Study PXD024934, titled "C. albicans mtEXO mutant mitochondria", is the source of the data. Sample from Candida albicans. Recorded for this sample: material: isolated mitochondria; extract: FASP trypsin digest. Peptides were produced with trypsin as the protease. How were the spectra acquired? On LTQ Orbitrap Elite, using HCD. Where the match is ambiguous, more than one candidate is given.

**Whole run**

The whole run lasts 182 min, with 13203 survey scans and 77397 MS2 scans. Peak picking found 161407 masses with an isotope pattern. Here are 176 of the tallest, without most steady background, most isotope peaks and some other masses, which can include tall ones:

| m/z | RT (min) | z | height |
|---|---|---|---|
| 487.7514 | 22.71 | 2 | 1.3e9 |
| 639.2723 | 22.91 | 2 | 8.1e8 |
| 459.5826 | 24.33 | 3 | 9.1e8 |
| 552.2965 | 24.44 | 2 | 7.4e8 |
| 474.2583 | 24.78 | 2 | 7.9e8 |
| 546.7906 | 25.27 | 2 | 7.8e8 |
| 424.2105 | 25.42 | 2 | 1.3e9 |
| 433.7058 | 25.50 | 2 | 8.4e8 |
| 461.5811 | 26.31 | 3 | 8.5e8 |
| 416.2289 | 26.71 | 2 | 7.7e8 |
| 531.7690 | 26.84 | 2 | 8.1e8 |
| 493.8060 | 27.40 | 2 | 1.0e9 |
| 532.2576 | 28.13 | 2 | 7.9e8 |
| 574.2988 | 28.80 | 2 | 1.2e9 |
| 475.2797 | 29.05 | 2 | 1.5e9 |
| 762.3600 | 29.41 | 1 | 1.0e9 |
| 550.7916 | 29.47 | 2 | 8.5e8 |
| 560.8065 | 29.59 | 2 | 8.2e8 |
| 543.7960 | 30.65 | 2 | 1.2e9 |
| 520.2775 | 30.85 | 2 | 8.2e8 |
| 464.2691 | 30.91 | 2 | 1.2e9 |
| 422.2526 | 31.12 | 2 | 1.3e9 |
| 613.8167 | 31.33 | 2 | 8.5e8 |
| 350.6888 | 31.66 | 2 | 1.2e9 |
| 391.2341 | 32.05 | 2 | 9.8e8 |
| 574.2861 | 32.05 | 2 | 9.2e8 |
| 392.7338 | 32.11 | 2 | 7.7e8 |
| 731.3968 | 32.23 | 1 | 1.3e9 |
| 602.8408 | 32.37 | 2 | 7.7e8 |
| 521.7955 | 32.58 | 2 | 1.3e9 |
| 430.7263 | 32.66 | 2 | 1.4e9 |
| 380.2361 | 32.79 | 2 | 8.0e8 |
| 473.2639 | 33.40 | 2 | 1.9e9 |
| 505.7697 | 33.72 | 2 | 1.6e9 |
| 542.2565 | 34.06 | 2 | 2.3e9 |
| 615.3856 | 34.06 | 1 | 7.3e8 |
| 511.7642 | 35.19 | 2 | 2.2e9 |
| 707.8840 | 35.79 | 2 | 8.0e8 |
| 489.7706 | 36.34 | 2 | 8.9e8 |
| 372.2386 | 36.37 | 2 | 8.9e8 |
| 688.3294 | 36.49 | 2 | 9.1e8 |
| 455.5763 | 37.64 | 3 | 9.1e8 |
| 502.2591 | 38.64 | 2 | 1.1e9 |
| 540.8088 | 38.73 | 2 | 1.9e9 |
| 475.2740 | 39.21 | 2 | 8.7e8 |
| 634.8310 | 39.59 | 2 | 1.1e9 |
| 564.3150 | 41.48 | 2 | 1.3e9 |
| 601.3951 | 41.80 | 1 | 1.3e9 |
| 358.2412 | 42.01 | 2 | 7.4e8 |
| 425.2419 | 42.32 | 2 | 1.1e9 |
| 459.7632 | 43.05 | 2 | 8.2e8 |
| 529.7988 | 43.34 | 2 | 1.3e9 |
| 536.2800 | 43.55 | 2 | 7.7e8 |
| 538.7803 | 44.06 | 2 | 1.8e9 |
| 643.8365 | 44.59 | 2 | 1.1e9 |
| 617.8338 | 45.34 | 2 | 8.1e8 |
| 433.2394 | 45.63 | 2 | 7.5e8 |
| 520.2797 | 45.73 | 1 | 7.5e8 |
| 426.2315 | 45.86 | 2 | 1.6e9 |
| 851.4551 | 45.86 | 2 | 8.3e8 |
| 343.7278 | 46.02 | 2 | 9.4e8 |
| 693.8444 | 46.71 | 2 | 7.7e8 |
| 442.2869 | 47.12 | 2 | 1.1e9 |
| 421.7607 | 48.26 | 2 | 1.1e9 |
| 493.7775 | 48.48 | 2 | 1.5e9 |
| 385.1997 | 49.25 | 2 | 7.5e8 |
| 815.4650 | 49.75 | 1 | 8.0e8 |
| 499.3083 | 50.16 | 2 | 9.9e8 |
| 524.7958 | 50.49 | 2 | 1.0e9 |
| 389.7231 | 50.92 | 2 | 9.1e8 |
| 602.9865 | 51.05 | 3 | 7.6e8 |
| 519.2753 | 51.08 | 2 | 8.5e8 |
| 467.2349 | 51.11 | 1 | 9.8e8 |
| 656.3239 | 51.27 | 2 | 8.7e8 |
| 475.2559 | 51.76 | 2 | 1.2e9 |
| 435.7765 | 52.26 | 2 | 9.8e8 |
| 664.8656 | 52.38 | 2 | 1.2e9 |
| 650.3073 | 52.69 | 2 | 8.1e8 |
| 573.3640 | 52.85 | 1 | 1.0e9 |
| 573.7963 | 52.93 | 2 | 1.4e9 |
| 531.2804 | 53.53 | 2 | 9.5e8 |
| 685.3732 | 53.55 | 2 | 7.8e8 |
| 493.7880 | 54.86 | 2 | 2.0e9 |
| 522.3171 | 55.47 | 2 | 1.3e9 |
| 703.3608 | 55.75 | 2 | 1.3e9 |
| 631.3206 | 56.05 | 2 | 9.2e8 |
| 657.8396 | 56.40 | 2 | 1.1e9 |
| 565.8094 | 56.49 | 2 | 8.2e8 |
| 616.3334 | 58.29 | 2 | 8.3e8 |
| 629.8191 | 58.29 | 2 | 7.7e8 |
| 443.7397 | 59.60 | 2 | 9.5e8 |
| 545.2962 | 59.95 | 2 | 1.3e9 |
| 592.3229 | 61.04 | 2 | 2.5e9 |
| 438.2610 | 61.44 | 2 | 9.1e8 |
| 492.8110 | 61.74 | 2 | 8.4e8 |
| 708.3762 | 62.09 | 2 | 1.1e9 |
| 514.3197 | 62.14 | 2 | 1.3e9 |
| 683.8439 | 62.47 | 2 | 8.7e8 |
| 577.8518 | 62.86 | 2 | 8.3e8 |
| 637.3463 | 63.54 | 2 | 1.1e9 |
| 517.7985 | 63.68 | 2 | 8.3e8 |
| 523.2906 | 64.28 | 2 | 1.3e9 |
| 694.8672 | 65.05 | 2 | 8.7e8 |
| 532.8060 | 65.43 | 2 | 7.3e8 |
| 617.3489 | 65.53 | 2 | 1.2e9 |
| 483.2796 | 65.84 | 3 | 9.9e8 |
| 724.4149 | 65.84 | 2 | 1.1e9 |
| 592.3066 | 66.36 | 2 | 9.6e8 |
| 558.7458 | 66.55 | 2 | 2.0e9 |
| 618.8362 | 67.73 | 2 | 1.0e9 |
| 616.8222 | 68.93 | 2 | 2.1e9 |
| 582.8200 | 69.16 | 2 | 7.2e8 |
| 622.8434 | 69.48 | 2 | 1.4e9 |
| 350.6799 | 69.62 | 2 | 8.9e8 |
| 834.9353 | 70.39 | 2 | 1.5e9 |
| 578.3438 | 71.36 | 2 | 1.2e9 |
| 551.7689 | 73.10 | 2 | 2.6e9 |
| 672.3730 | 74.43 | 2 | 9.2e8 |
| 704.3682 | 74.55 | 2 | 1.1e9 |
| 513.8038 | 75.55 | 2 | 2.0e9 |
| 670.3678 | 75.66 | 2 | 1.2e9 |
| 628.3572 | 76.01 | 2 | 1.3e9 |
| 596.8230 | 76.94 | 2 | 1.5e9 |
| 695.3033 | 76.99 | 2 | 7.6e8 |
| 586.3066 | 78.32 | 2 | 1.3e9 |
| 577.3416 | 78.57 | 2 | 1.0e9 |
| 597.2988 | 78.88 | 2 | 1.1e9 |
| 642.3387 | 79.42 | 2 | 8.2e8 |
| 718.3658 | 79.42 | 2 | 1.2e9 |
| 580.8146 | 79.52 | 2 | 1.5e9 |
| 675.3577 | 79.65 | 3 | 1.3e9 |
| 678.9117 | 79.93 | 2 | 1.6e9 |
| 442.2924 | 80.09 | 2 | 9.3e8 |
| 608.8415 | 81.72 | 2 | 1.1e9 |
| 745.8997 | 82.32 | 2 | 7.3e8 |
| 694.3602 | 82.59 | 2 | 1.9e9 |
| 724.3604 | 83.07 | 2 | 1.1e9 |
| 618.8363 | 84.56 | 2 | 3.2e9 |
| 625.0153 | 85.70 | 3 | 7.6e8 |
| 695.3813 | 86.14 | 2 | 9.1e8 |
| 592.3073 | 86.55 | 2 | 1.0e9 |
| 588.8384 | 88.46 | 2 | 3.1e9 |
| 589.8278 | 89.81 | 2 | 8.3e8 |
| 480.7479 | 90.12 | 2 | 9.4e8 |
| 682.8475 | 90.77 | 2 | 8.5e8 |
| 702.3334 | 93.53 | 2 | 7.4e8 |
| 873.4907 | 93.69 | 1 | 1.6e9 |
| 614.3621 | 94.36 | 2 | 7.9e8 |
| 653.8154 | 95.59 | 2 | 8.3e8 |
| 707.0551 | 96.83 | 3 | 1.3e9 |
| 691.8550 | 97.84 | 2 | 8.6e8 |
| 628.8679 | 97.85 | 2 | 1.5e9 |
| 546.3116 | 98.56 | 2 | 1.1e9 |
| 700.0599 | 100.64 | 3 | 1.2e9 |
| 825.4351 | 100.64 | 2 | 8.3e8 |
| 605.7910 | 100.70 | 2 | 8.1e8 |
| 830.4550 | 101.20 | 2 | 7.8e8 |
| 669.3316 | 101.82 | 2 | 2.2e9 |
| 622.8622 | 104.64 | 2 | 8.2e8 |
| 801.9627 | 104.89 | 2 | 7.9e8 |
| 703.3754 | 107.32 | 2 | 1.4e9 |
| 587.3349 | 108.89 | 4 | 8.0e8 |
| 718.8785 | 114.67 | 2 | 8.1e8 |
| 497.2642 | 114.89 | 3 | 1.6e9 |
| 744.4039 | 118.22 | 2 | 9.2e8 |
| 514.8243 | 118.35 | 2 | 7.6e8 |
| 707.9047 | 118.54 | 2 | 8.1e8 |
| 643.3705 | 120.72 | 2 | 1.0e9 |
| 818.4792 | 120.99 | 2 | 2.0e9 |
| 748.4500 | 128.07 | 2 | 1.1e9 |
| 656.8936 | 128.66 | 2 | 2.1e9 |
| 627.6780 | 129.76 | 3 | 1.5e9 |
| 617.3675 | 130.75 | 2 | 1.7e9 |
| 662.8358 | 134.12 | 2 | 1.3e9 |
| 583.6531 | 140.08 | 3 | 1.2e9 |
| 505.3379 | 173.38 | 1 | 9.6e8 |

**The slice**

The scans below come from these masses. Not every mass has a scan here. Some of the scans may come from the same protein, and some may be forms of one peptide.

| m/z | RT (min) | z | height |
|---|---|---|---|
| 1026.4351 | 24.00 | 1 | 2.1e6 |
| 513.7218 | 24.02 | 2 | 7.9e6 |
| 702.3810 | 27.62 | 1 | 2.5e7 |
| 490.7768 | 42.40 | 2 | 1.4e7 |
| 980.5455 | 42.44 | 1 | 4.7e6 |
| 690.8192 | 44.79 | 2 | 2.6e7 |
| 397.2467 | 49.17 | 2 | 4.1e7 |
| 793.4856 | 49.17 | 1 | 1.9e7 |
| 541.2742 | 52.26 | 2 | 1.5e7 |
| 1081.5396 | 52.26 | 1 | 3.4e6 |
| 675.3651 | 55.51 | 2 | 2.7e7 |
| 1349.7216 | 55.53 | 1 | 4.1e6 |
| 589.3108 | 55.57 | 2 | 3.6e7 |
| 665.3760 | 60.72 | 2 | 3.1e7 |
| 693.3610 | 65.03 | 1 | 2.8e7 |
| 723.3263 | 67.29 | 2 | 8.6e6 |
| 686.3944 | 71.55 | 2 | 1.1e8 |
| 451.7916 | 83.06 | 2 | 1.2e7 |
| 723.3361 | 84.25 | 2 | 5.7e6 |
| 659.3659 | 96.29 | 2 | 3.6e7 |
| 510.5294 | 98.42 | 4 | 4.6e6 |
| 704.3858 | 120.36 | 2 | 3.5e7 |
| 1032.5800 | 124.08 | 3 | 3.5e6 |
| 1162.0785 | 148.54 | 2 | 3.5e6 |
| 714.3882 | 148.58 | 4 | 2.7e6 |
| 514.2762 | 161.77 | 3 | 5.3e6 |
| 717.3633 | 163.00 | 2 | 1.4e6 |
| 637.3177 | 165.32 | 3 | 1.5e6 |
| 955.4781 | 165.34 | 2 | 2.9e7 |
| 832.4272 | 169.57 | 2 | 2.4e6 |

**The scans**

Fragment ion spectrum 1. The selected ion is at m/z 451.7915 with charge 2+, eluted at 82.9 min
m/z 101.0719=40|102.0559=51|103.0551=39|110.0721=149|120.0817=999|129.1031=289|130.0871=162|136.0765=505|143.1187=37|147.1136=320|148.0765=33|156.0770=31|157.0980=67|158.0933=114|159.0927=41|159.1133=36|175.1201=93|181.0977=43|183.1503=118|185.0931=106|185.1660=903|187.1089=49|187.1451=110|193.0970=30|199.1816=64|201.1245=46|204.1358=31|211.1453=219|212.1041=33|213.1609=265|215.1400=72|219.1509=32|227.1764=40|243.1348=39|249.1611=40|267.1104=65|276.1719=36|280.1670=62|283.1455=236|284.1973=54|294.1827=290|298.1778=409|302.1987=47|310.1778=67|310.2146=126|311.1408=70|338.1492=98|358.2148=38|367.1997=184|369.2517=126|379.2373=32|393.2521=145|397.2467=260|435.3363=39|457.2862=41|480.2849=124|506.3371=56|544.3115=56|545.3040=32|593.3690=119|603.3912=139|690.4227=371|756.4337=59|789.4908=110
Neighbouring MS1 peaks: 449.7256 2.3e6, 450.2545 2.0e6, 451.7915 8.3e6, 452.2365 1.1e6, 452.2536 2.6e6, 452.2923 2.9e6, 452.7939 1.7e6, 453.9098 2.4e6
ID: IVSPLVFK
Estimated confidence: 99%
Also possible: none
Source protein: TMEM205-like domain-containing protein (CAALFM_C113190WA, A0A1D8PFM0)
Peak annotations:
mz,ion
147.1136,y1
294.1827,y2
393.2521,y3
506.3371,y4
603.3912,y5
302.1987,y5^2
690.4227,y6
789.4908,y7
213.1609,b2
397.2467,b4
129.1031,y1-H2O
130.0871,y1-NH3
276.1719,y2-H2O
379.2373,b4-H2O
185.1660,a2
369.2517,a4
157.0980,SP-CO internal
159.1133,VS-CO internal
183.1503,PL-CO internal
185.0931,SP internal
187.1089,VS internal
211.1453,PL internal
280.1670,SPL-H2O internal
298.1778,SPL internal
310.2146,PLV internal
457.2862,PLVF internal
120.0817,immonium F

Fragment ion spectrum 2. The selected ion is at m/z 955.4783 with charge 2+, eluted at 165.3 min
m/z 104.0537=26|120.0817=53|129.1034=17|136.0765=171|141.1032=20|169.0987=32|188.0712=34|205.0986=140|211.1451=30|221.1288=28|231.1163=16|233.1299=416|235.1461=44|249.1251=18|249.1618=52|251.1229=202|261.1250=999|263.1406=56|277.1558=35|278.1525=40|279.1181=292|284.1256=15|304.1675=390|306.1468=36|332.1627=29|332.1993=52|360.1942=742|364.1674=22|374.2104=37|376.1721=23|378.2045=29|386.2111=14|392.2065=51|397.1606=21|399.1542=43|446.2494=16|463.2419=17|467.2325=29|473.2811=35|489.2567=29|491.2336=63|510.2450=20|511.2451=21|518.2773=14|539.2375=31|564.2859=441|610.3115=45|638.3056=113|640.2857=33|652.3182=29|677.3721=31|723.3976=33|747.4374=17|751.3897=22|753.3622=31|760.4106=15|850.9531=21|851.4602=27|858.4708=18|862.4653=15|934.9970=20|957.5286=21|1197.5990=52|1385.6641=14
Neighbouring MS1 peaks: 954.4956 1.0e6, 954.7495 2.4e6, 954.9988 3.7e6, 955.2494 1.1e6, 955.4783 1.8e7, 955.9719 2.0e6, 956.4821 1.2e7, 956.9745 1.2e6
ID: YLTFGMPAYILFEC[Carbamidomethyl]GK
Estimated confidence: 40%
Also possible: none
Source protein: Ethionine resistance-conferring protein 1 (CAALFM_C703590CA, Q59R29), if the peptide is right
Peak annotations:
mz,ion
364.1674,y3
640.2857,y5
753.3622,y6
1197.5990,y10
1385.6641,y12
277.1558,b2
378.2045,b3
129.1034,y1-H2O
360.1942,b3-H2O
564.2859,b5-H2O
249.1618,a2
306.1468,TFG internal
332.1627,PAY internal
104.0537,immonium M
120.0817,immonium F
136.0765,immonium Y

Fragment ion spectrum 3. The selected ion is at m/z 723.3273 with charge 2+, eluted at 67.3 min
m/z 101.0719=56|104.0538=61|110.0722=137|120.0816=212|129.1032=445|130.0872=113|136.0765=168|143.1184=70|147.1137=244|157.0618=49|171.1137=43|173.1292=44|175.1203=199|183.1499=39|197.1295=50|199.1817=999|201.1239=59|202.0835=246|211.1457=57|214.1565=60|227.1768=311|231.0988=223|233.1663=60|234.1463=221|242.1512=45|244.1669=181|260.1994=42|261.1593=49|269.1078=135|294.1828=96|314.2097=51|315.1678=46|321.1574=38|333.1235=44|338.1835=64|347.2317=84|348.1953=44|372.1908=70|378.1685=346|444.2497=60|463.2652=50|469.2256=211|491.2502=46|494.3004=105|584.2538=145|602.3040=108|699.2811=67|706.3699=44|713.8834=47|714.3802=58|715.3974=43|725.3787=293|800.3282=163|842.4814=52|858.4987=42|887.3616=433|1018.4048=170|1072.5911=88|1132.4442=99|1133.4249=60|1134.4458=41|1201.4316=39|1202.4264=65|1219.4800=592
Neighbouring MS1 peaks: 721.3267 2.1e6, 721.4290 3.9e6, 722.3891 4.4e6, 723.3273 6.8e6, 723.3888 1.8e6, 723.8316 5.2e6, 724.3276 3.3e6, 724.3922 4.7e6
ID: LISNMSTDDMYR
Estimated confidence: 99%
Also possible: none
Source protein: Formin BNI1 (BNI1, Q5AL52)
Peak annotations:
mz,ion
175.1203,y1
338.1835,y2
469.2256,y3
584.2538,y4
699.2811,y5
800.3282,y6
887.3616,y7
1018.4048,y8
1132.4442,y9
1219.4800,y10
227.1768,b2
314.2097,b3
321.1574,y2-NH3
199.1817,a2
173.1292,IS-CO internal
201.1239,IS internal
202.0835,SN internal
315.1678,ISN internal
333.1235,SNM internal
104.0538,immonium M
136.0765,immonium Y
Apparently also in the isolation window: KGGEPLFLPC[Carbamidomethyl]TPK, charge 2, m/z 722.39; its peaks: y1 147.1137, y2 244.1669, b4 372.1908, y5 602.3040, b8 842.4814, y9 1072.5911

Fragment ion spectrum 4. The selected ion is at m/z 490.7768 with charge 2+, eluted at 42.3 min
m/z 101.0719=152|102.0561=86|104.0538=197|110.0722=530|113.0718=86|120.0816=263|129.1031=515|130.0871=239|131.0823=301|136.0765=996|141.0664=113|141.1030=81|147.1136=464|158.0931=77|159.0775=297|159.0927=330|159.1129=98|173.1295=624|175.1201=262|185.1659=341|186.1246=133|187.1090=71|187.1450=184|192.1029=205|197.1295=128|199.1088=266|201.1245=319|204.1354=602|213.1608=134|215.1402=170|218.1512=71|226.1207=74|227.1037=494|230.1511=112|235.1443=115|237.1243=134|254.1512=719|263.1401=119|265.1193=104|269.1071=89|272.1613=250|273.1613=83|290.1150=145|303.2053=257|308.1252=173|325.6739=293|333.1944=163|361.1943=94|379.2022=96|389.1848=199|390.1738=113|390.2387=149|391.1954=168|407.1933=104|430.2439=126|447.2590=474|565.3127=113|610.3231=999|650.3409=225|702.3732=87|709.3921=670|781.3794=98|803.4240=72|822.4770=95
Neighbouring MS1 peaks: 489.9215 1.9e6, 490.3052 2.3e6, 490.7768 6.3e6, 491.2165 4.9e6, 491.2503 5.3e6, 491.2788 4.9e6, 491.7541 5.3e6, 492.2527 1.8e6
ID: ASIVYGSVGK
Estimated confidence: 99%
Also possible: none
Source protein: Ethionine resistance-conferring protein 1 (CAALFM_C703590CA, Q59R29)
Peak annotations:
mz,ion
147.1136,y1
204.1354,y2
303.2053,y3
390.2387,y4
447.2590,y5
610.3231,y6
709.3921,y7
822.4770,y8
159.0775,b2
272.1613,b3
129.1031,y1-H2O
130.0871,y1-NH3
186.1246,y2-H2O
187.1090,y2-NH3
141.0664,b2-H2O
254.1512,b3-H2O
131.0823,a2
173.1295,SI-CO internal
185.1659,IV-CO internal
201.1245,SI internal
213.1608,IV internal
235.1443,VY-CO internal
263.1401,VY internal
290.1150,YGS-H2O internal
308.1252,YGS internal
407.1933,VYGS internal
136.0765,immonium Y

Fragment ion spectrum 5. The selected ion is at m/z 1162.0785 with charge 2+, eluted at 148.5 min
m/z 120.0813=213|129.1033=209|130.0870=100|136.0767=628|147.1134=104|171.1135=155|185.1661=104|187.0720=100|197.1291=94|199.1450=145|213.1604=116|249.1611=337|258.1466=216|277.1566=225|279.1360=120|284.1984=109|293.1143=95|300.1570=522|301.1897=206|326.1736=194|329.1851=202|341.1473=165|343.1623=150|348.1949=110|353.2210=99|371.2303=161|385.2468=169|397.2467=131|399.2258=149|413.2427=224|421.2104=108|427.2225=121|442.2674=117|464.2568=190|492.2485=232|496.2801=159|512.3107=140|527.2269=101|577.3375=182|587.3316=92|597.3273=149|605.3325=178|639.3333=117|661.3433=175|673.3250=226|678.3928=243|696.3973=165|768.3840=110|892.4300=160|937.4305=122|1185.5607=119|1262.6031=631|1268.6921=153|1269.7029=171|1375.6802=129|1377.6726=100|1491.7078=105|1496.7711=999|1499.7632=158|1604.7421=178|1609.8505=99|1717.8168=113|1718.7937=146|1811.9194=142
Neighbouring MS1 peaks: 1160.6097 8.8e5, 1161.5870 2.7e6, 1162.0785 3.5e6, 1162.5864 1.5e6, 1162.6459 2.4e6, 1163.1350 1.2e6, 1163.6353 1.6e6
ID: IYASGLINDLPLDTYYEYAK isolated at M+1
Estimated confidence: 70%
Also possible: IYASGLIN[Deamidated]DLPLDTYYEYAK (prob. 15%)
Source protein: Uncharacterized protein (CAALFM_C105950CA, A0A1D8PDN8), if the peptide is right
Peak annotations (top candidate):
mz,ion
147.1134,y1
673.3250,y5
937.4305,y7
1262.6031,y10
1375.6802,y11
1604.7421,y13
1717.8168,y14
277.1566,b2
348.1949,b3
492.2485,b5
605.3325,b6
129.1033,y1-H2O
130.0870,y1-NH3
587.3316,b6-H2O
249.1611,a2
577.3375,a6
258.1466,SGL internal
284.1984,GLI internal
326.1736,DLP internal
329.1851,ASGL internal
343.1623,IND internal
371.2303,SGLI internal
427.2225,PLDT internal
136.0767,immonium Y

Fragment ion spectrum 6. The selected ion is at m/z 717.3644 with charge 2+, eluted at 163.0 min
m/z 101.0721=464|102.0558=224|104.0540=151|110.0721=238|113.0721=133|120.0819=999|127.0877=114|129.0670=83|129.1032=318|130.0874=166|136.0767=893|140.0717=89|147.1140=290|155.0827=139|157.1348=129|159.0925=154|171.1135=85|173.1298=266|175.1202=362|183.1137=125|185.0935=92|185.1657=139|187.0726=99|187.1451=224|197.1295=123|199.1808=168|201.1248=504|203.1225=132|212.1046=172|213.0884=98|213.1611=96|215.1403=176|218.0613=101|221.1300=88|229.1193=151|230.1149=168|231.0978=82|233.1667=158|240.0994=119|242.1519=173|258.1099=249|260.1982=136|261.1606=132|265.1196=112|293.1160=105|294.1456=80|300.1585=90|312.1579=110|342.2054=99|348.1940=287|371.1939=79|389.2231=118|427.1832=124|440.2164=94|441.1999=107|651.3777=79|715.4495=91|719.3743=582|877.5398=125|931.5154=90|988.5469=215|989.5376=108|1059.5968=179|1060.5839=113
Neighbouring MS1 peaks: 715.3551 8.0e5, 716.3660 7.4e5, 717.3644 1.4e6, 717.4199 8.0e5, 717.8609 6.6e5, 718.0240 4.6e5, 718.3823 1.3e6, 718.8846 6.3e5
ID: unidentified

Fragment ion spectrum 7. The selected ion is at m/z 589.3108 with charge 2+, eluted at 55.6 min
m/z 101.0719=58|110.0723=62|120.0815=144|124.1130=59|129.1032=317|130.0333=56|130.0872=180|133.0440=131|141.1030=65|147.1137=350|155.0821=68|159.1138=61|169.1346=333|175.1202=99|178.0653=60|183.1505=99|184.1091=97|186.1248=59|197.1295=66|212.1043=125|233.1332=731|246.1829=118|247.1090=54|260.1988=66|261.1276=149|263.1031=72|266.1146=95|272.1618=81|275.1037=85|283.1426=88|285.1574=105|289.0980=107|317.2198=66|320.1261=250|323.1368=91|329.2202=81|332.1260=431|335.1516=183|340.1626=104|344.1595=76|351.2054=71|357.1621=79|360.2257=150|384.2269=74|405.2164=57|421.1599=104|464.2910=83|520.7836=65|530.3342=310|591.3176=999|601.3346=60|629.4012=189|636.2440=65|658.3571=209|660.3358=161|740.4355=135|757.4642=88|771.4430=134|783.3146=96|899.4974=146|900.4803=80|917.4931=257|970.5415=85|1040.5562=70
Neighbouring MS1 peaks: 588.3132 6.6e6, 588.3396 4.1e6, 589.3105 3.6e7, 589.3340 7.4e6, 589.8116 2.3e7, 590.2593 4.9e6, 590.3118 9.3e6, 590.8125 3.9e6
ID: M[Oxidation]LC[Carbamidomethyl]QVGLNVK
Estimated confidence: 99%
Also possible: none
Source protein: TMEM205-like domain-containing protein (CAALFM_C113190WA, A0A1D8PFM0)
Peak annotations:
mz,ion
147.1137,y1
246.1829,y2
360.2257,y3
530.3342,y5
629.4012,y6
757.4642,y7
917.4931,y8
261.1276,b2
421.1599,b3
129.1032,y1-H2O
130.0872,y1-NH3
740.4355,y7-NH3
197.1295,b2-CH4SO
357.1621,b3-CH4SO
233.1332,a2
285.1574,QVG internal
384.2269,VGLN internal
101.0719,immonium Q
133.0440,immonium C(cam)

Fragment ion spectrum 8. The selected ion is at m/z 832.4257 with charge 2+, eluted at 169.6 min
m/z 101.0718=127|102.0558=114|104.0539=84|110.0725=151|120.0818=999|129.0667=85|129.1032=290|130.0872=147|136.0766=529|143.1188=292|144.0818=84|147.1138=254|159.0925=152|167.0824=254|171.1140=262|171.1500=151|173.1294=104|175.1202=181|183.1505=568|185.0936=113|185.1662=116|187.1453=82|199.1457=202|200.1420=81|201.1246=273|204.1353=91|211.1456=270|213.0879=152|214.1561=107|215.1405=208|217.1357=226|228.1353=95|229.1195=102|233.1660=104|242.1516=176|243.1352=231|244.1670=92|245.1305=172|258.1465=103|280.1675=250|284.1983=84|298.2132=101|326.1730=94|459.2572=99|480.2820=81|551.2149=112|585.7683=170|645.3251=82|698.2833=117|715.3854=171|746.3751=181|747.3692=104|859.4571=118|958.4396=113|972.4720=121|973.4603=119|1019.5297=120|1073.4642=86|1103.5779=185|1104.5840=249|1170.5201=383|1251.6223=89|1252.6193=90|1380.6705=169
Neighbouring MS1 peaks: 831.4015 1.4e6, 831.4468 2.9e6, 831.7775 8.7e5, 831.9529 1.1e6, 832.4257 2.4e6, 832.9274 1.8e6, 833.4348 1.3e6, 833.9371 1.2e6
ID: GLIPLPDLFFC[Carbamidomethyl]DEK
Estimated confidence: 99%
Also possible: none
Source protein: Palmitoyltransferase PFA5 (PFA5, Q59NR8)
Peak annotations:
mz,ion
147.1138,y1
551.2149,y4
698.2833,y5
958.4396,y7
1073.4642,y8
1170.5201,y9
585.7683,y9^2
1380.6705,y11
747.3692,y12^2
171.1140,b2
284.1983,b3
129.1032,y1-H2O
130.0872,y1-NH3
258.1465,y2-H2O
143.1188,a2
326.1730,LPD internal
102.0558,immonium E
120.0818,immonium F

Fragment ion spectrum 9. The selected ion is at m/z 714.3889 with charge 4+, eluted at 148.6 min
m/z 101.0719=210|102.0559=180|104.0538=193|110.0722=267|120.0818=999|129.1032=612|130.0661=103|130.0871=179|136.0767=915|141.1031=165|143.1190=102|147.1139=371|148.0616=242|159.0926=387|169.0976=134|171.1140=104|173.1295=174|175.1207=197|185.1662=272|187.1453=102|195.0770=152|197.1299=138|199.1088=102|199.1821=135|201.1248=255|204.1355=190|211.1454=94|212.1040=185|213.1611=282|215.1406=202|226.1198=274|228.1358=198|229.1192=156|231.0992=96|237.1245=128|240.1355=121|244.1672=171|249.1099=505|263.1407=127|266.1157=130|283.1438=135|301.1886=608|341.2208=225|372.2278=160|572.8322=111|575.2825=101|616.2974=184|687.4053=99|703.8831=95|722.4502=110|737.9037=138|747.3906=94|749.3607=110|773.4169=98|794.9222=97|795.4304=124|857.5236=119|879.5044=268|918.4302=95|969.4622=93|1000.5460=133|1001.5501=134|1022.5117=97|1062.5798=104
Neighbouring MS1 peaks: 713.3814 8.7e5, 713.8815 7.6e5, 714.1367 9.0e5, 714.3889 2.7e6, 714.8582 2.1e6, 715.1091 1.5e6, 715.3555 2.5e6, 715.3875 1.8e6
ID: GLIKPNVHVADFN[Deamidated]SLPQYLEDLANGK isolated at M+1
Estimated confidence: 35%
Also possible: GLIKPNVHVADFNSLPQYLEDLANGK isolated at M+2 (prob. 20%)
Source protein: Enoyl reductase (ER) domain-containing protein (CAALFM_C204480WA, A0A1D8PH67), if the peptide is right
Peak annotations (top candidate):
mz,ion
147.1139,y1
204.1355,y2
1022.5117,y9
171.1140,b2
722.4502,b7
572.8322,b11^2
703.8831,b13^2
747.3906,b14^2
129.1032,y1-H2O
130.0871,y1-NH3
794.9222,b15-H2O^2
795.4304,b15-NH3^2
143.1190,a2
101.0719,immonium Q
102.0559,immonium E
110.0722,immonium H
120.0818,immonium F
136.0767,immonium Y

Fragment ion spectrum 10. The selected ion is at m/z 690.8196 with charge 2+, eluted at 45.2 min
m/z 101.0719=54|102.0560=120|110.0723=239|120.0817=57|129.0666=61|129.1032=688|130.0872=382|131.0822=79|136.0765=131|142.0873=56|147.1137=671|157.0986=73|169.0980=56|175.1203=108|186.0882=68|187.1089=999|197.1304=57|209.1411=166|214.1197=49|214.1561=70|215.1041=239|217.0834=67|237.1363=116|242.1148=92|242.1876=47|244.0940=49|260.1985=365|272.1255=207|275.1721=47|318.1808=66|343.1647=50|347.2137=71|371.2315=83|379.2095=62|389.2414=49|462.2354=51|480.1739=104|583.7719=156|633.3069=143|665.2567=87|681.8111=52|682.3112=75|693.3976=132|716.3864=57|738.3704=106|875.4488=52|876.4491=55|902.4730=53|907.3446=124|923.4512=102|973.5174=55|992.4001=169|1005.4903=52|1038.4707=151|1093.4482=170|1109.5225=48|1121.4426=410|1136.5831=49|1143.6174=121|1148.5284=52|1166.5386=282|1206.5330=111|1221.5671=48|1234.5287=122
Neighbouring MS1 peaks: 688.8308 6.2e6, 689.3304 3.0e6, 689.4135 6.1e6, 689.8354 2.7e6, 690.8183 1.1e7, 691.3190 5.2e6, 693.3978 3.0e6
ID: DVGADGQPTEELK and a sodium ion in place of a proton (+21.982 Da), position not fixed by the fragments
Estimated confidence: 90%
Also possible: none
Source protein: TMEM205-like domain-containing protein (CAALFM_C113190WA, A0A1D8PFM0)
Peak annotations:
mz,ion
147.1137,y1
260.1985,y2
389.2414,y3
716.3864,y6
1038.4707,y9
1109.5225,y10
1166.5386,y11
583.7719,y11^2
633.3069,y12^2
215.1041,b2
272.1255,b3
343.1647,b4
480.1739,b5
665.2567,b7
992.4001,b10
1121.4426,b11
1234.5287,b12
129.1032,y1-H2O
130.0872,y1-NH3
242.1876,y2-H2O
371.2315,y3-H2O
1148.5284,y11-H2O
187.1089,a2
1093.4482,a11
1206.5330,a12
681.8111,p-H2O^2
682.3112,p-NH3^2
129.0666,GA internal
157.0986,VG internal
186.0882,GQ internal
101.0719,immonium Q
102.0560,immonium E

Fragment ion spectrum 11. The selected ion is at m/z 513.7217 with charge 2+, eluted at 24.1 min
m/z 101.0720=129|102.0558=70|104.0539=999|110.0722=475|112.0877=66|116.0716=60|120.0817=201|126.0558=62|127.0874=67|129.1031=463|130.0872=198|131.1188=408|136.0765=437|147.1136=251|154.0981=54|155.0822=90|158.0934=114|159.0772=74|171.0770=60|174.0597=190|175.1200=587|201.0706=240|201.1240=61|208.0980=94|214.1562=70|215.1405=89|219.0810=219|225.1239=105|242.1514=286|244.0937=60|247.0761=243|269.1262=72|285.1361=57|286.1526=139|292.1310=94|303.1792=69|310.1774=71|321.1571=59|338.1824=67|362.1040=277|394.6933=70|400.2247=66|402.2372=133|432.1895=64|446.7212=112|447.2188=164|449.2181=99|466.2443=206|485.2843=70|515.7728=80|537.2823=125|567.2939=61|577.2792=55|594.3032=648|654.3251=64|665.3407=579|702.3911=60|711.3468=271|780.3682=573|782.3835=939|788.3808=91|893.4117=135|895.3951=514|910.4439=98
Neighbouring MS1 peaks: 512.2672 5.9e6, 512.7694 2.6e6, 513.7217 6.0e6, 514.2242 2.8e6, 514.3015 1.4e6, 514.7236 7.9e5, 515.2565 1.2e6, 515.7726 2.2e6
ID: MDDAGAYQR
Estimated confidence: 99%
Also possible: none
Source protein: Uncharacterized protein (CAALFM_C105950CA, A0A1D8PDN8)
Peak annotations:
mz,ion
175.1200,y1
303.1792,y2
466.2443,y3
537.2823,y4
594.3032,y5
665.3407,y6
780.3682,y7
895.3951,y8
247.0761,b2
362.1040,b3
158.0934,y1-NH3
286.1526,y2-NH3
449.2181,y3-NH3
577.2792,y5-NH3
219.0810,a2
244.0937,DAG internal
292.1310,YQ internal
101.0720,immonium Q
104.0539,immonium M
112.0877,immonium R-NH3
136.0765,immonium Y
Apparently also in the isolation window: IQAGSTQYR, charge 2, m/z 512.27; its peaks: b2 242.1514, y2 338.1824, y4 567.2939, y5 654.3251, y6 711.3468, y7 782.3835, y8 910.4439

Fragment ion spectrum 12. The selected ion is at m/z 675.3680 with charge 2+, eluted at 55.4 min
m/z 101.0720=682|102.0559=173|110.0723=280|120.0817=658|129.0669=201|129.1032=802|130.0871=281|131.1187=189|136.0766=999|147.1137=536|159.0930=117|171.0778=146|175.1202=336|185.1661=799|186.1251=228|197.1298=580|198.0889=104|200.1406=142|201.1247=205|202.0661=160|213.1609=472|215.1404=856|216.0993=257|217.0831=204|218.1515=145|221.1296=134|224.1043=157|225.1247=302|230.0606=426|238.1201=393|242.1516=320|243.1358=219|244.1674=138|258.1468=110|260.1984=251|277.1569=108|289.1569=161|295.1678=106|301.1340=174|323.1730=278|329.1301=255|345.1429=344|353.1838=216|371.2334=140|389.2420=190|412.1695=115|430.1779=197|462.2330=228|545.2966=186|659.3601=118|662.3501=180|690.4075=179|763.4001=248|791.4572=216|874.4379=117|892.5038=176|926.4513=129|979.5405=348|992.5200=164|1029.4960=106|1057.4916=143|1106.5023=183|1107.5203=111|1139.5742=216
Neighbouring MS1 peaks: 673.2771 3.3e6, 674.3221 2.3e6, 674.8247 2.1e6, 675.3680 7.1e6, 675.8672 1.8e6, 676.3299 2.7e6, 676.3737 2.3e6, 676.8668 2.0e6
ID: EIQSTTSTIELK
Estimated confidence: 99%
Also possible: none
Source protein: Ethionine resistance-conferring protein 1 (CAALFM_C703590CA, Q59R29)
Peak annotations:
mz,ion
147.1137,y1
260.1984,y2
389.2420,y3
690.4075,y6
791.4572,y7
892.5038,y8
979.5405,y9
243.1358,b2
129.1032,y1-H2O
130.0871,y1-NH3
371.2334,y3-H2O
545.2966,y10-H2O^2
225.1247,b2-H2O
353.1838,b3-H2O
102.0559,a1
215.1404,a2
101.0720,immonium Q

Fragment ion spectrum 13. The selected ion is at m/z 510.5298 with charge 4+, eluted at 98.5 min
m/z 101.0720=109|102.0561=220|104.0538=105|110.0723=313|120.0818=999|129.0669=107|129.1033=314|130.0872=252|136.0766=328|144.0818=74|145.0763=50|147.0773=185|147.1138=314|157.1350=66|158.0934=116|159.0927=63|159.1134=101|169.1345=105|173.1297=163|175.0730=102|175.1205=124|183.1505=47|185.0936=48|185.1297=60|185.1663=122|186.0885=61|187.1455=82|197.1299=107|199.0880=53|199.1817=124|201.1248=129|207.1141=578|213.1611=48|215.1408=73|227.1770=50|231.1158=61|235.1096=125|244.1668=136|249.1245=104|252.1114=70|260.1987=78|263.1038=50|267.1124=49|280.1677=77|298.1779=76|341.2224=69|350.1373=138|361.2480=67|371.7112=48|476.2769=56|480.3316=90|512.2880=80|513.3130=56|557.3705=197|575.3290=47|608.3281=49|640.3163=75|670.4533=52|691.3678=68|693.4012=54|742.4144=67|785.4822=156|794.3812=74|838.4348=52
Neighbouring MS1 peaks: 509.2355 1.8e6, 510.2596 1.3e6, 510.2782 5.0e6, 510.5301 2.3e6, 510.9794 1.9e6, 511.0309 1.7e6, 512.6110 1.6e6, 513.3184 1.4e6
ID: unidentified

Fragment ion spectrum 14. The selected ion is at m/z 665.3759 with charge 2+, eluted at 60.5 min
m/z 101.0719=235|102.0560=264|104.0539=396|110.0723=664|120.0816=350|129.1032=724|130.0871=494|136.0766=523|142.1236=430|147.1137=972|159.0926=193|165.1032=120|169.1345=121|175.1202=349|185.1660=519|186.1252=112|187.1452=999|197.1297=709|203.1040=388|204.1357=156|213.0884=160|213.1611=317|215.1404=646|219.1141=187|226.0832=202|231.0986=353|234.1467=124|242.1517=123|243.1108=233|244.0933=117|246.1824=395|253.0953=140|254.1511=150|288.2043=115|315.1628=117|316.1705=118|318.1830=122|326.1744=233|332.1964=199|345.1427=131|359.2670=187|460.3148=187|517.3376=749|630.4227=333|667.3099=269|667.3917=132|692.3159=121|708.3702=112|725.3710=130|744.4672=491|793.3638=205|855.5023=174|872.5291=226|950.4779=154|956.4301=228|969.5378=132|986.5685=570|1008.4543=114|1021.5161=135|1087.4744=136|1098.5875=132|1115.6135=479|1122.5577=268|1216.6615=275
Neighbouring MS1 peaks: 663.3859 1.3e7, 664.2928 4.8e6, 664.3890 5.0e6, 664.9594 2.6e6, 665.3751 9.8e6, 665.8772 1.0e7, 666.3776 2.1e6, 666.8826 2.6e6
ID: ITENQNLGTLVK
Estimated confidence: 99%
Also possible: none
Source protein: Uncharacterized protein (CAALFM_C105950CA, A0A1D8PDN8)
Peak annotations:
mz,ion
147.1137,y1
246.1824,y2
359.2670,y3
460.3148,y4
517.3376,y5
630.4227,y6
744.4672,y7
872.5291,y8
986.5685,y9
1115.6135,y10
1216.6615,y11
215.1404,b2
129.1032,y1-H2O
130.0871,y1-NH3
855.5023,y8-NH3
969.5378,y9-NH3
1098.5875,y10-NH3
197.1297,b2-H2O
326.1744,b3-H2O
187.1452,a2
185.1660,LV-CO internal
203.1040,TE-CO internal
213.0884,TE-H2O internal
213.1611,LV internal
226.0832,EN-H2O internal
231.0986,TE internal
243.1108,NQ internal
244.0933,EN internal
345.1427,TEN internal
101.0719,immonium Q
102.0560,immonium E

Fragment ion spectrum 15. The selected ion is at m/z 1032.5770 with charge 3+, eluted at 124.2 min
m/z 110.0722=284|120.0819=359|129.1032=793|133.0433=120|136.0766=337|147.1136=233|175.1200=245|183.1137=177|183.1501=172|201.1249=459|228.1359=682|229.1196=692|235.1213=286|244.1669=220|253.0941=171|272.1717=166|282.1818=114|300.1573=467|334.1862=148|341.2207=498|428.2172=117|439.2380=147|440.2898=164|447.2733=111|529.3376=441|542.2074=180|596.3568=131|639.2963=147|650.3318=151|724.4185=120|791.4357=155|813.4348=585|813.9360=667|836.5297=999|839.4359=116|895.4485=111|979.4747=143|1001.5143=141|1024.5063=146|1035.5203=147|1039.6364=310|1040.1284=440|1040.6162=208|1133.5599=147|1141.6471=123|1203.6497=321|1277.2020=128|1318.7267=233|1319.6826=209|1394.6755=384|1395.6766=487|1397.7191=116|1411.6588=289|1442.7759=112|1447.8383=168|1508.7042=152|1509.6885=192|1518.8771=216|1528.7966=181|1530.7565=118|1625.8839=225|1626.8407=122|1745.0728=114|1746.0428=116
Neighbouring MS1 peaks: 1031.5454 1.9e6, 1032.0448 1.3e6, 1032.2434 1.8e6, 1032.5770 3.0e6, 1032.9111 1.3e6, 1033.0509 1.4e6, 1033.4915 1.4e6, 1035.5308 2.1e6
ID: VEAAGLC[Carbamidomethyl]LSDPHVLIAGPIESKPPIPLATK isolated at M+2
Estimated confidence: 90%
Also possible: none
Source protein: Enoyl reductase (ER) domain-containing protein (CAALFM_C204480WA, A0A1D8PH67)
Peak annotations:
mz,ion
147.1136,y1
529.3376,y5
836.5297,y8
1518.8771,y15
1745.0728,y17
1039.6364,y20^2
1277.2020,y24^2
229.1196,b2
300.1573,b3
428.2172,b5
129.1032,y1-H2O
201.1249,a2
282.1818,PLA internal
447.2733,PHVL internal
110.0722,immonium H
133.0433,immonium C(cam)

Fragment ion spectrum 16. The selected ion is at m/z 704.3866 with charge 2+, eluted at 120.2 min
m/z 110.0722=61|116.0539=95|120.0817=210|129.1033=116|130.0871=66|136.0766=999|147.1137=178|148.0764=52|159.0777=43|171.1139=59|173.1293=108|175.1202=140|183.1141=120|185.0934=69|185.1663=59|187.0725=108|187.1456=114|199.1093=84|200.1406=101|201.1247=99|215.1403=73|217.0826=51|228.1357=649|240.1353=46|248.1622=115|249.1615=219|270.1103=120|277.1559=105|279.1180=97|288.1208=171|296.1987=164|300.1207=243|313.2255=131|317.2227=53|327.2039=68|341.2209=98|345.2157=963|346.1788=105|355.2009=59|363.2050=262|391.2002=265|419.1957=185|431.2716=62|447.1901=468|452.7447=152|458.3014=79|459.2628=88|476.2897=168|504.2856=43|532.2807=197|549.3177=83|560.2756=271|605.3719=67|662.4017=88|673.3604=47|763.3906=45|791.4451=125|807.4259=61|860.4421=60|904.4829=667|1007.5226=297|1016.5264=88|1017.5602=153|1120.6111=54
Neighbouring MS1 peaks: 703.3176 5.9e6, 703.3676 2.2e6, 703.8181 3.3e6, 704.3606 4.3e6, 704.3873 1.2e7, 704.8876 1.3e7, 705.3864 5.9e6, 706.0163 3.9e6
ID: GGLYLPSDFIPTK
Estimated confidence: 99%
Also possible: none
Source protein: Ethionine resistance-conferring protein 1 (CAALFM_C703590CA, Q59R29)
Peak annotations:
mz,ion
147.1137,y1
248.1622,y2
345.2157,y3
458.3014,y4
605.3719,y5
807.4259,y7
904.4829,y8
452.7447,y8^2
1017.5602,y9
228.1357,b3
391.2002,b4
504.2856,b5
129.1033,y1-H2O
130.0871,y1-NH3
327.2039,y3-H2O
200.1406,a3
363.2050,a4
476.2897,a5
171.1139,GL internal
185.0934,PS internal
199.1093,PT internal
249.1615,LY-CO internal
277.1559,LY internal
300.1207,PSD internal
447.1901,PSDF internal
459.2628,FIPT internal
560.2756,PSDFI internal
120.0817,immonium F
136.0766,immonium Y

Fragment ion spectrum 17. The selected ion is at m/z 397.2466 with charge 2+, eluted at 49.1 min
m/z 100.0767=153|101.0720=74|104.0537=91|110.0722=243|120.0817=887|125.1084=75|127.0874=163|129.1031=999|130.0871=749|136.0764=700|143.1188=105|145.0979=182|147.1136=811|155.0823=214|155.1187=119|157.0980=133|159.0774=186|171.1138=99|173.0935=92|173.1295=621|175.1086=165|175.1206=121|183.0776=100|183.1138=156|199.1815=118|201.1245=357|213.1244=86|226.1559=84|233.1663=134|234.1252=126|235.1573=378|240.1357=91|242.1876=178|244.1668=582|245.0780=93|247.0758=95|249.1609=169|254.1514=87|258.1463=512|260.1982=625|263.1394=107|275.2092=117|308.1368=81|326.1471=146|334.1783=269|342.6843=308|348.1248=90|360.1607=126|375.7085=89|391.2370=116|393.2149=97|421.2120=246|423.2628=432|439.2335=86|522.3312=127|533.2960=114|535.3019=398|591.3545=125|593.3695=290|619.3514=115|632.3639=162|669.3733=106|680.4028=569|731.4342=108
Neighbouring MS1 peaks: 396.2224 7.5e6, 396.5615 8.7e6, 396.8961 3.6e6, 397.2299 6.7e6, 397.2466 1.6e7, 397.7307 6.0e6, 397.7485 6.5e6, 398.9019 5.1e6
ID: LSAVYLK
Estimated confidence: 99%
Also possible: none
Source protein: Ethionine resistance-conferring protein 1 (CAALFM_C703590CA, Q59R29)
Peak annotations:
mz,ion
147.1136,y1
260.1982,y2
423.2628,y3
522.3312,y4
593.3695,y5
680.4028,y6
201.1245,b2
129.1031,y1-H2O
130.0871,y1-NH3
242.1876,y2-H2O
183.1138,b2-H2O
254.1514,b3-H2O
173.1295,a2
244.1668,a3
240.1357,SAV-H2O internal
258.1463,SAV internal
334.1783,AVY internal
421.2120,SAVY internal
136.0764,immonium Y

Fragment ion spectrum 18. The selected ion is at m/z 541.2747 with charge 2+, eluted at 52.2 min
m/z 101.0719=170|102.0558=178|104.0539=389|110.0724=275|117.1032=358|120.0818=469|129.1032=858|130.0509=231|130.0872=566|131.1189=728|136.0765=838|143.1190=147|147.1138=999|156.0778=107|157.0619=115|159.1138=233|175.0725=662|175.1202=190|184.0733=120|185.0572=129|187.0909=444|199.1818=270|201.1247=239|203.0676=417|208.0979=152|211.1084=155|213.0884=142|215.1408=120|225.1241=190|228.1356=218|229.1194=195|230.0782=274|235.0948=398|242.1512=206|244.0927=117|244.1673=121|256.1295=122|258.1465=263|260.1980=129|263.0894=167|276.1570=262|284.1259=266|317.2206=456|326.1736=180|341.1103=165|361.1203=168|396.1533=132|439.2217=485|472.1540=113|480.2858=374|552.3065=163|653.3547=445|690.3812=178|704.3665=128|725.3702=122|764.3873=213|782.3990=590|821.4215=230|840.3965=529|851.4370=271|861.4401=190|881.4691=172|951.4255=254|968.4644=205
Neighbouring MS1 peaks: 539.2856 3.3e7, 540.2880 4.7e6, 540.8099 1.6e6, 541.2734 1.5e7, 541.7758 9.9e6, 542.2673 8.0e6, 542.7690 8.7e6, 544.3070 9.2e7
ID: LQDNMYGIK
Estimated confidence: 99%
Also possible: none
Source protein: Uncharacterized protein (CAALFM_C105950CA, A0A1D8PDN8)
Peak annotations:
mz,ion
147.1138,y1
260.1980,y2
317.2206,y3
480.2858,y4
725.3702,y6
840.3965,y7
968.4644,y8
242.1512,b2
129.1032,y1-H2O
130.0872,y1-NH3
951.4255,y8-NH3
225.1241,b2-NH3
361.1203,DNM internal
101.0719,immonium Q
104.0539,immonium M
136.0765,immonium Y

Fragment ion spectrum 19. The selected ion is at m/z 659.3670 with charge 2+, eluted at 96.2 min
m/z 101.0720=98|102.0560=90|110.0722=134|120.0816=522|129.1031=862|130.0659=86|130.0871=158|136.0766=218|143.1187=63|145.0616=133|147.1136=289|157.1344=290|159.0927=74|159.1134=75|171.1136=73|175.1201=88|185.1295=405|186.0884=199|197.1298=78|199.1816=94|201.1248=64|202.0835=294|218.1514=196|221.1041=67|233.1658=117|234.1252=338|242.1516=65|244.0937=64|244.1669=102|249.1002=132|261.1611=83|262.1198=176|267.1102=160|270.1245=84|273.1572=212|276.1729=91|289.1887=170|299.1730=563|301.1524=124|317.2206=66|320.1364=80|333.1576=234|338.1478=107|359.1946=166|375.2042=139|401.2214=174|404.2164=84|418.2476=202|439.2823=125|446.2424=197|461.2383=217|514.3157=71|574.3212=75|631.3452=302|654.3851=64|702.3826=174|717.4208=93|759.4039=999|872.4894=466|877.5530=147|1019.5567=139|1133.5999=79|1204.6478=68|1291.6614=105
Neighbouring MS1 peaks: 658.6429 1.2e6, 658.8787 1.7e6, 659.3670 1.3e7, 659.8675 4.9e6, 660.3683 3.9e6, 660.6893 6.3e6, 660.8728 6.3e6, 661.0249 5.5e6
ID: IANFLGAGLGDAAK
Estimated confidence: 99%
Also possible: none
Source protein: Ethionine resistance-conferring protein 1 (CAALFM_C703590CA, Q59R29)
Peak annotations:
mz,ion
147.1136,y1
218.1514,y2
289.1887,y3
404.2164,y4
461.2383,y5
574.3212,y6
631.3452,y7
702.3826,y8
759.4039,y9
872.4894,y10
1019.5567,y11
1133.5999,y12
1204.6478,y13
185.1295,b2
299.1730,b3
446.2424,b4
129.1031,y1-H2O
130.0871,y1-NH3
201.1248,y2-NH3
157.1344,a2
418.2476,a4
143.1187,LG-CO internal
171.1136,LG internal
186.0884,AN internal
233.1658,FL-CO internal
234.1252,NF-CO internal
242.1516,LGA internal
244.0937,GDA internal
261.1611,FL internal
262.1198,NF internal
333.1576,ANF internal
375.2042,NFL internal
120.0816,immonium F

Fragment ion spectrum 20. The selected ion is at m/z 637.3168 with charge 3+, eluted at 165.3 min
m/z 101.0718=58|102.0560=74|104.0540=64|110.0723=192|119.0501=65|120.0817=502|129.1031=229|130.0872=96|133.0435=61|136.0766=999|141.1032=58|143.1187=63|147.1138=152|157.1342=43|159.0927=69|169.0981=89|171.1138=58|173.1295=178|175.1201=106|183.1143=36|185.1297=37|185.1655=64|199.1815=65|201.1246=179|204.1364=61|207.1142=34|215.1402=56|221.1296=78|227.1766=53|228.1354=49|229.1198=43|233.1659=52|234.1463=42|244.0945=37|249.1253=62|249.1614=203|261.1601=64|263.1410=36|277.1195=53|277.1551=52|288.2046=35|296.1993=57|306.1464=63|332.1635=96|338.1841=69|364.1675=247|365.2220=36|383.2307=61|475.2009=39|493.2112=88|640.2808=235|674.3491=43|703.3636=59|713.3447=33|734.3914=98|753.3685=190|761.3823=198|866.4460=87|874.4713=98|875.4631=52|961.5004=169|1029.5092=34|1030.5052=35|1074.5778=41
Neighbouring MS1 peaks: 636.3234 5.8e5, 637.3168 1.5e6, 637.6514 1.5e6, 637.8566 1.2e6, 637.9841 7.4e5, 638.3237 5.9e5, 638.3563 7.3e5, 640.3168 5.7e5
ID: YLTFGMPAYILFEC[Carbamidomethyl]GK
Estimated confidence: 99%
Also possible: none
Source protein: Ethionine resistance-conferring protein 1 (CAALFM_C703590CA, Q59R29)
Peak annotations:
mz,ion
147.1138,y1
204.1364,y2
364.1675,y3
493.2112,y4
640.2808,y5
753.3685,y6
866.4460,y7
1029.5092,y8
277.1551,b2
713.3447,b6
129.1031,y1-H2O
130.0872,y1-NH3
475.2009,y4-H2O
249.1614,a2
141.1032,PA-CO internal
169.0981,PA internal
199.1815,IL-CO internal
215.1402,LT internal
221.1296,TF-CO internal
227.1766,IL internal
233.1659,LF-CO internal
249.1253,TF internal
261.1601,LF internal
277.1195,FE internal
306.1464,TFG internal
332.1635,PAY internal
102.0560,immonium E
104.0540,immonium M
120.0817,immonium F
133.0435,immonium C(cam)
136.0766,immonium Y
1030.5052,y8 iso1
Apparently also in the isolation window: LSISISEAEVAR, charge 2, m/z 637.85; its peaks: y1 175.1201, b2 201.1246, y6 674.3491, y7 761.3823, y8 874.4713, y9 961.5004

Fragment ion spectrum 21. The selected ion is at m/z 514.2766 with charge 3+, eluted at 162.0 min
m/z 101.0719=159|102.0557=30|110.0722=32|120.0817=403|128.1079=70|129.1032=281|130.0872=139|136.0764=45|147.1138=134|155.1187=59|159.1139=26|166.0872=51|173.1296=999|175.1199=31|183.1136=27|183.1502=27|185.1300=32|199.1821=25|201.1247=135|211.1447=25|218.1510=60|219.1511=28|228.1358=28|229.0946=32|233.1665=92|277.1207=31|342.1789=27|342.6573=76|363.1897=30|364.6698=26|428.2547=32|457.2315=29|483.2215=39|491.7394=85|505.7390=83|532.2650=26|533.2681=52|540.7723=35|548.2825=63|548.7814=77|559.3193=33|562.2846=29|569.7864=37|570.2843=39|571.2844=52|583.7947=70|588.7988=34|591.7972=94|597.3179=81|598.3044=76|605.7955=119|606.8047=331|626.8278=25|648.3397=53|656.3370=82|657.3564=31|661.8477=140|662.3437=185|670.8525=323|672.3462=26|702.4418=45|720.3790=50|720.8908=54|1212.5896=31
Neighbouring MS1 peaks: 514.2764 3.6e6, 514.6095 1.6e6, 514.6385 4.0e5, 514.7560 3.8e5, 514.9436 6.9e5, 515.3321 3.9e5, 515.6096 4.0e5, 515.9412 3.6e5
ID: unknown

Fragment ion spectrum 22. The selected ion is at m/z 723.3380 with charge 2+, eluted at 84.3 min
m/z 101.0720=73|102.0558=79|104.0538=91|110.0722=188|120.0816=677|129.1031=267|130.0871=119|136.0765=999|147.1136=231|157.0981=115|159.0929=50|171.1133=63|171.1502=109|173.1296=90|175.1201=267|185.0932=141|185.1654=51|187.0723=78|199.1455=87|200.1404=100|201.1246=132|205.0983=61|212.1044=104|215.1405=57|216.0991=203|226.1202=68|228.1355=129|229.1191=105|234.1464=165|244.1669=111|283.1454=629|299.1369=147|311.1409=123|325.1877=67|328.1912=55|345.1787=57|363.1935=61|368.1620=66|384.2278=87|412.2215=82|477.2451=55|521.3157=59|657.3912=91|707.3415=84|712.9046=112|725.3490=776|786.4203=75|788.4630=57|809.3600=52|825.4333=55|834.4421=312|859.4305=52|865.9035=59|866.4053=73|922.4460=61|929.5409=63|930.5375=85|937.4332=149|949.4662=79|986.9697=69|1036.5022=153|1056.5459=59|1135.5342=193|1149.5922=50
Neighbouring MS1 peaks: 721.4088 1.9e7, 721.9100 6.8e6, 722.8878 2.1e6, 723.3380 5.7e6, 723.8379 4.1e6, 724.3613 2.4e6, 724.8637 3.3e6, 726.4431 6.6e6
ID: YFGEDPTDQFVK
Estimated confidence: 99%
Also possible: none
Source protein: Formin BNI1 (BNI1, Q5AL52)
Peak annotations:
mz,ion
147.1136,y1
521.3157,y4
834.4421,y7
949.4662,y8
1135.5342,y10
311.1409,b2
368.1620,b3
129.1031,y1-H2O
130.0871,y1-NH3
283.1454,a2
101.0720,immonium Q
102.0558,immonium E
120.0816,immonium F
136.0765,immonium Y

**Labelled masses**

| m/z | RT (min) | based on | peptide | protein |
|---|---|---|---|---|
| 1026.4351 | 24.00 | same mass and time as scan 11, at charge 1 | MDDAGAYQR | Uncharacterized protein (A0A1D8PDN8) |
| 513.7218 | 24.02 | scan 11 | MDDAGAYQR | Uncharacterized protein (A0A1D8PDN8) |
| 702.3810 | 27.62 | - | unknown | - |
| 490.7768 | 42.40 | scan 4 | ASIVYGSVGK | Ethionine resistance-conferring protein 1 (Q59R29) |
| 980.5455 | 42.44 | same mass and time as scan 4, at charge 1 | ASIVYGSVGK | Ethionine resistance-conferring protein 1 (Q59R29) |
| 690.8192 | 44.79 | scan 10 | DVGADGQPTEELK with a sodium ion in place of a proton (+21.982 Da); the site is not settled | TMEM205-like domain-containing protein (A0A1D8PFM0) |
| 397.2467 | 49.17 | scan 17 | LSAVYLK | Ethionine resistance-conferring protein 1 (Q59R29) |
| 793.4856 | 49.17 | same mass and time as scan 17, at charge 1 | LSAVYLK | Ethionine resistance-conferring protein 1 (Q59R29) |
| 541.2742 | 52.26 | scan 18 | LQDNMYGIK | Uncharacterized protein (A0A1D8PDN8) |
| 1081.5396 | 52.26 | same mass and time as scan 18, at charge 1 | LQDNMYGIK | Uncharacterized protein (A0A1D8PDN8) |
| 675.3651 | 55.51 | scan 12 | EIQSTTSTIELK | Ethionine resistance-conferring protein 1 (Q59R29) |
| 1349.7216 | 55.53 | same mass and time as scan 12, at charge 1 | EIQSTTSTIELK | Ethionine resistance-conferring protein 1 (Q59R29) |
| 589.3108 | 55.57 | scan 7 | M[Oxidation]LC[Carbamidomethyl]QVGLNVK | TMEM205-like domain-containing protein (A0A1D8PFM0) |
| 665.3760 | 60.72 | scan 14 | ITENQNLGTLVK | Uncharacterized protein (A0A1D8PDN8) |
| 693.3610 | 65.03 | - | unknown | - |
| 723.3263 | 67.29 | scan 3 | LISNMSTDDMYR | BNI1 |
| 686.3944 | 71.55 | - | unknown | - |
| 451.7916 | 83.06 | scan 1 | IVSPLVFK | TMEM205-like domain-containing protein (A0A1D8PFM0) |
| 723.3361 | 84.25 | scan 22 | YFGEDPTDQFVK | BNI1 |
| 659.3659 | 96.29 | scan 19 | IANFLGAGLGDAAK | Ethionine resistance-conferring protein 1 (Q59R29) |
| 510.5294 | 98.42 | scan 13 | unknown | - |
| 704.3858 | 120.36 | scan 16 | GGLYLPSDFIPTK | Ethionine resistance-conferring protein 1 (Q59R29) |
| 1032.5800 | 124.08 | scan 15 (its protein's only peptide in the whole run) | VEAAGLC[Carbamidomethyl]LSDPHVLIAGPIESKPPIPLATK isolated at M+2 | Enoyl reductase (ER) domain-containing protein (A0A1D8PH67) (rests on one peptide) |
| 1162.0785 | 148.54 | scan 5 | IYASGLINDLPLDTYYEYAK isolated at M+1 (uncertain) | Uncharacterized protein (A0A1D8PDN8), if the peptide is right |
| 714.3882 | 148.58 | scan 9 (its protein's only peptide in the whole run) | GLIKPNVHVADFN[Deamidated]SLPQYLEDLANGK isolated at M+1 (only a guess) | Enoyl reductase (ER) domain-containing protein (A0A1D8PH67), if the peptide is right (rests on one peptide) |
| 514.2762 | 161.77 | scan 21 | unknown | - |
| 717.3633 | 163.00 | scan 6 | unknown | - |
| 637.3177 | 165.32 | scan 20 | YLTFGMPAYILFEC[Carbamidomethyl]GK | Ethionine resistance-conferring protein 1 (Q59R29) |
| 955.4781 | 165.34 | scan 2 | YLTFGMPAYILFEC[Carbamidomethyl]GK (only a guess) | Ethionine resistance-conferring protein 1 (Q59R29), if the peptide is right |
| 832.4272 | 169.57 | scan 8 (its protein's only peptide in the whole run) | GLIPLPDLFFC[Carbamidomethyl]DEK | PFA5 (rests on one peptide) |

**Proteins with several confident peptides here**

- Scans 1, 7 and 10: 3 peptides of TMEM205-like domain-containing protein (CAALFM_C113190WA, A0A1D8PFM0). These scans cover residues 1-10, 31-38 and 117-129 of its 169 residues.
- Scans 3 and 22: 2 peptides of Formin BNI1 (BNI1, Q5AL52). These scans cover residues 568-579 and 1493-1504 of its 1732 residues.
- Scans 4, 12, 16, 17, 19 and 20: 6 peptides of Ethionine resistance-conferring protein 1 (CAALFM_C703590CA, Q59R29). These scans cover residues 21-43, 151-162, 280-302 and 455-468 of its 619 residues. Scan 2 may belong here too.
- Scans 11, 14 and 18: 3 peptides of Uncharacterized protein (CAALFM_C105950CA, A0A1D8PDN8). These scans cover residues 332-343 and 397-414 of its 415 residues. Scan 5 may belong here too.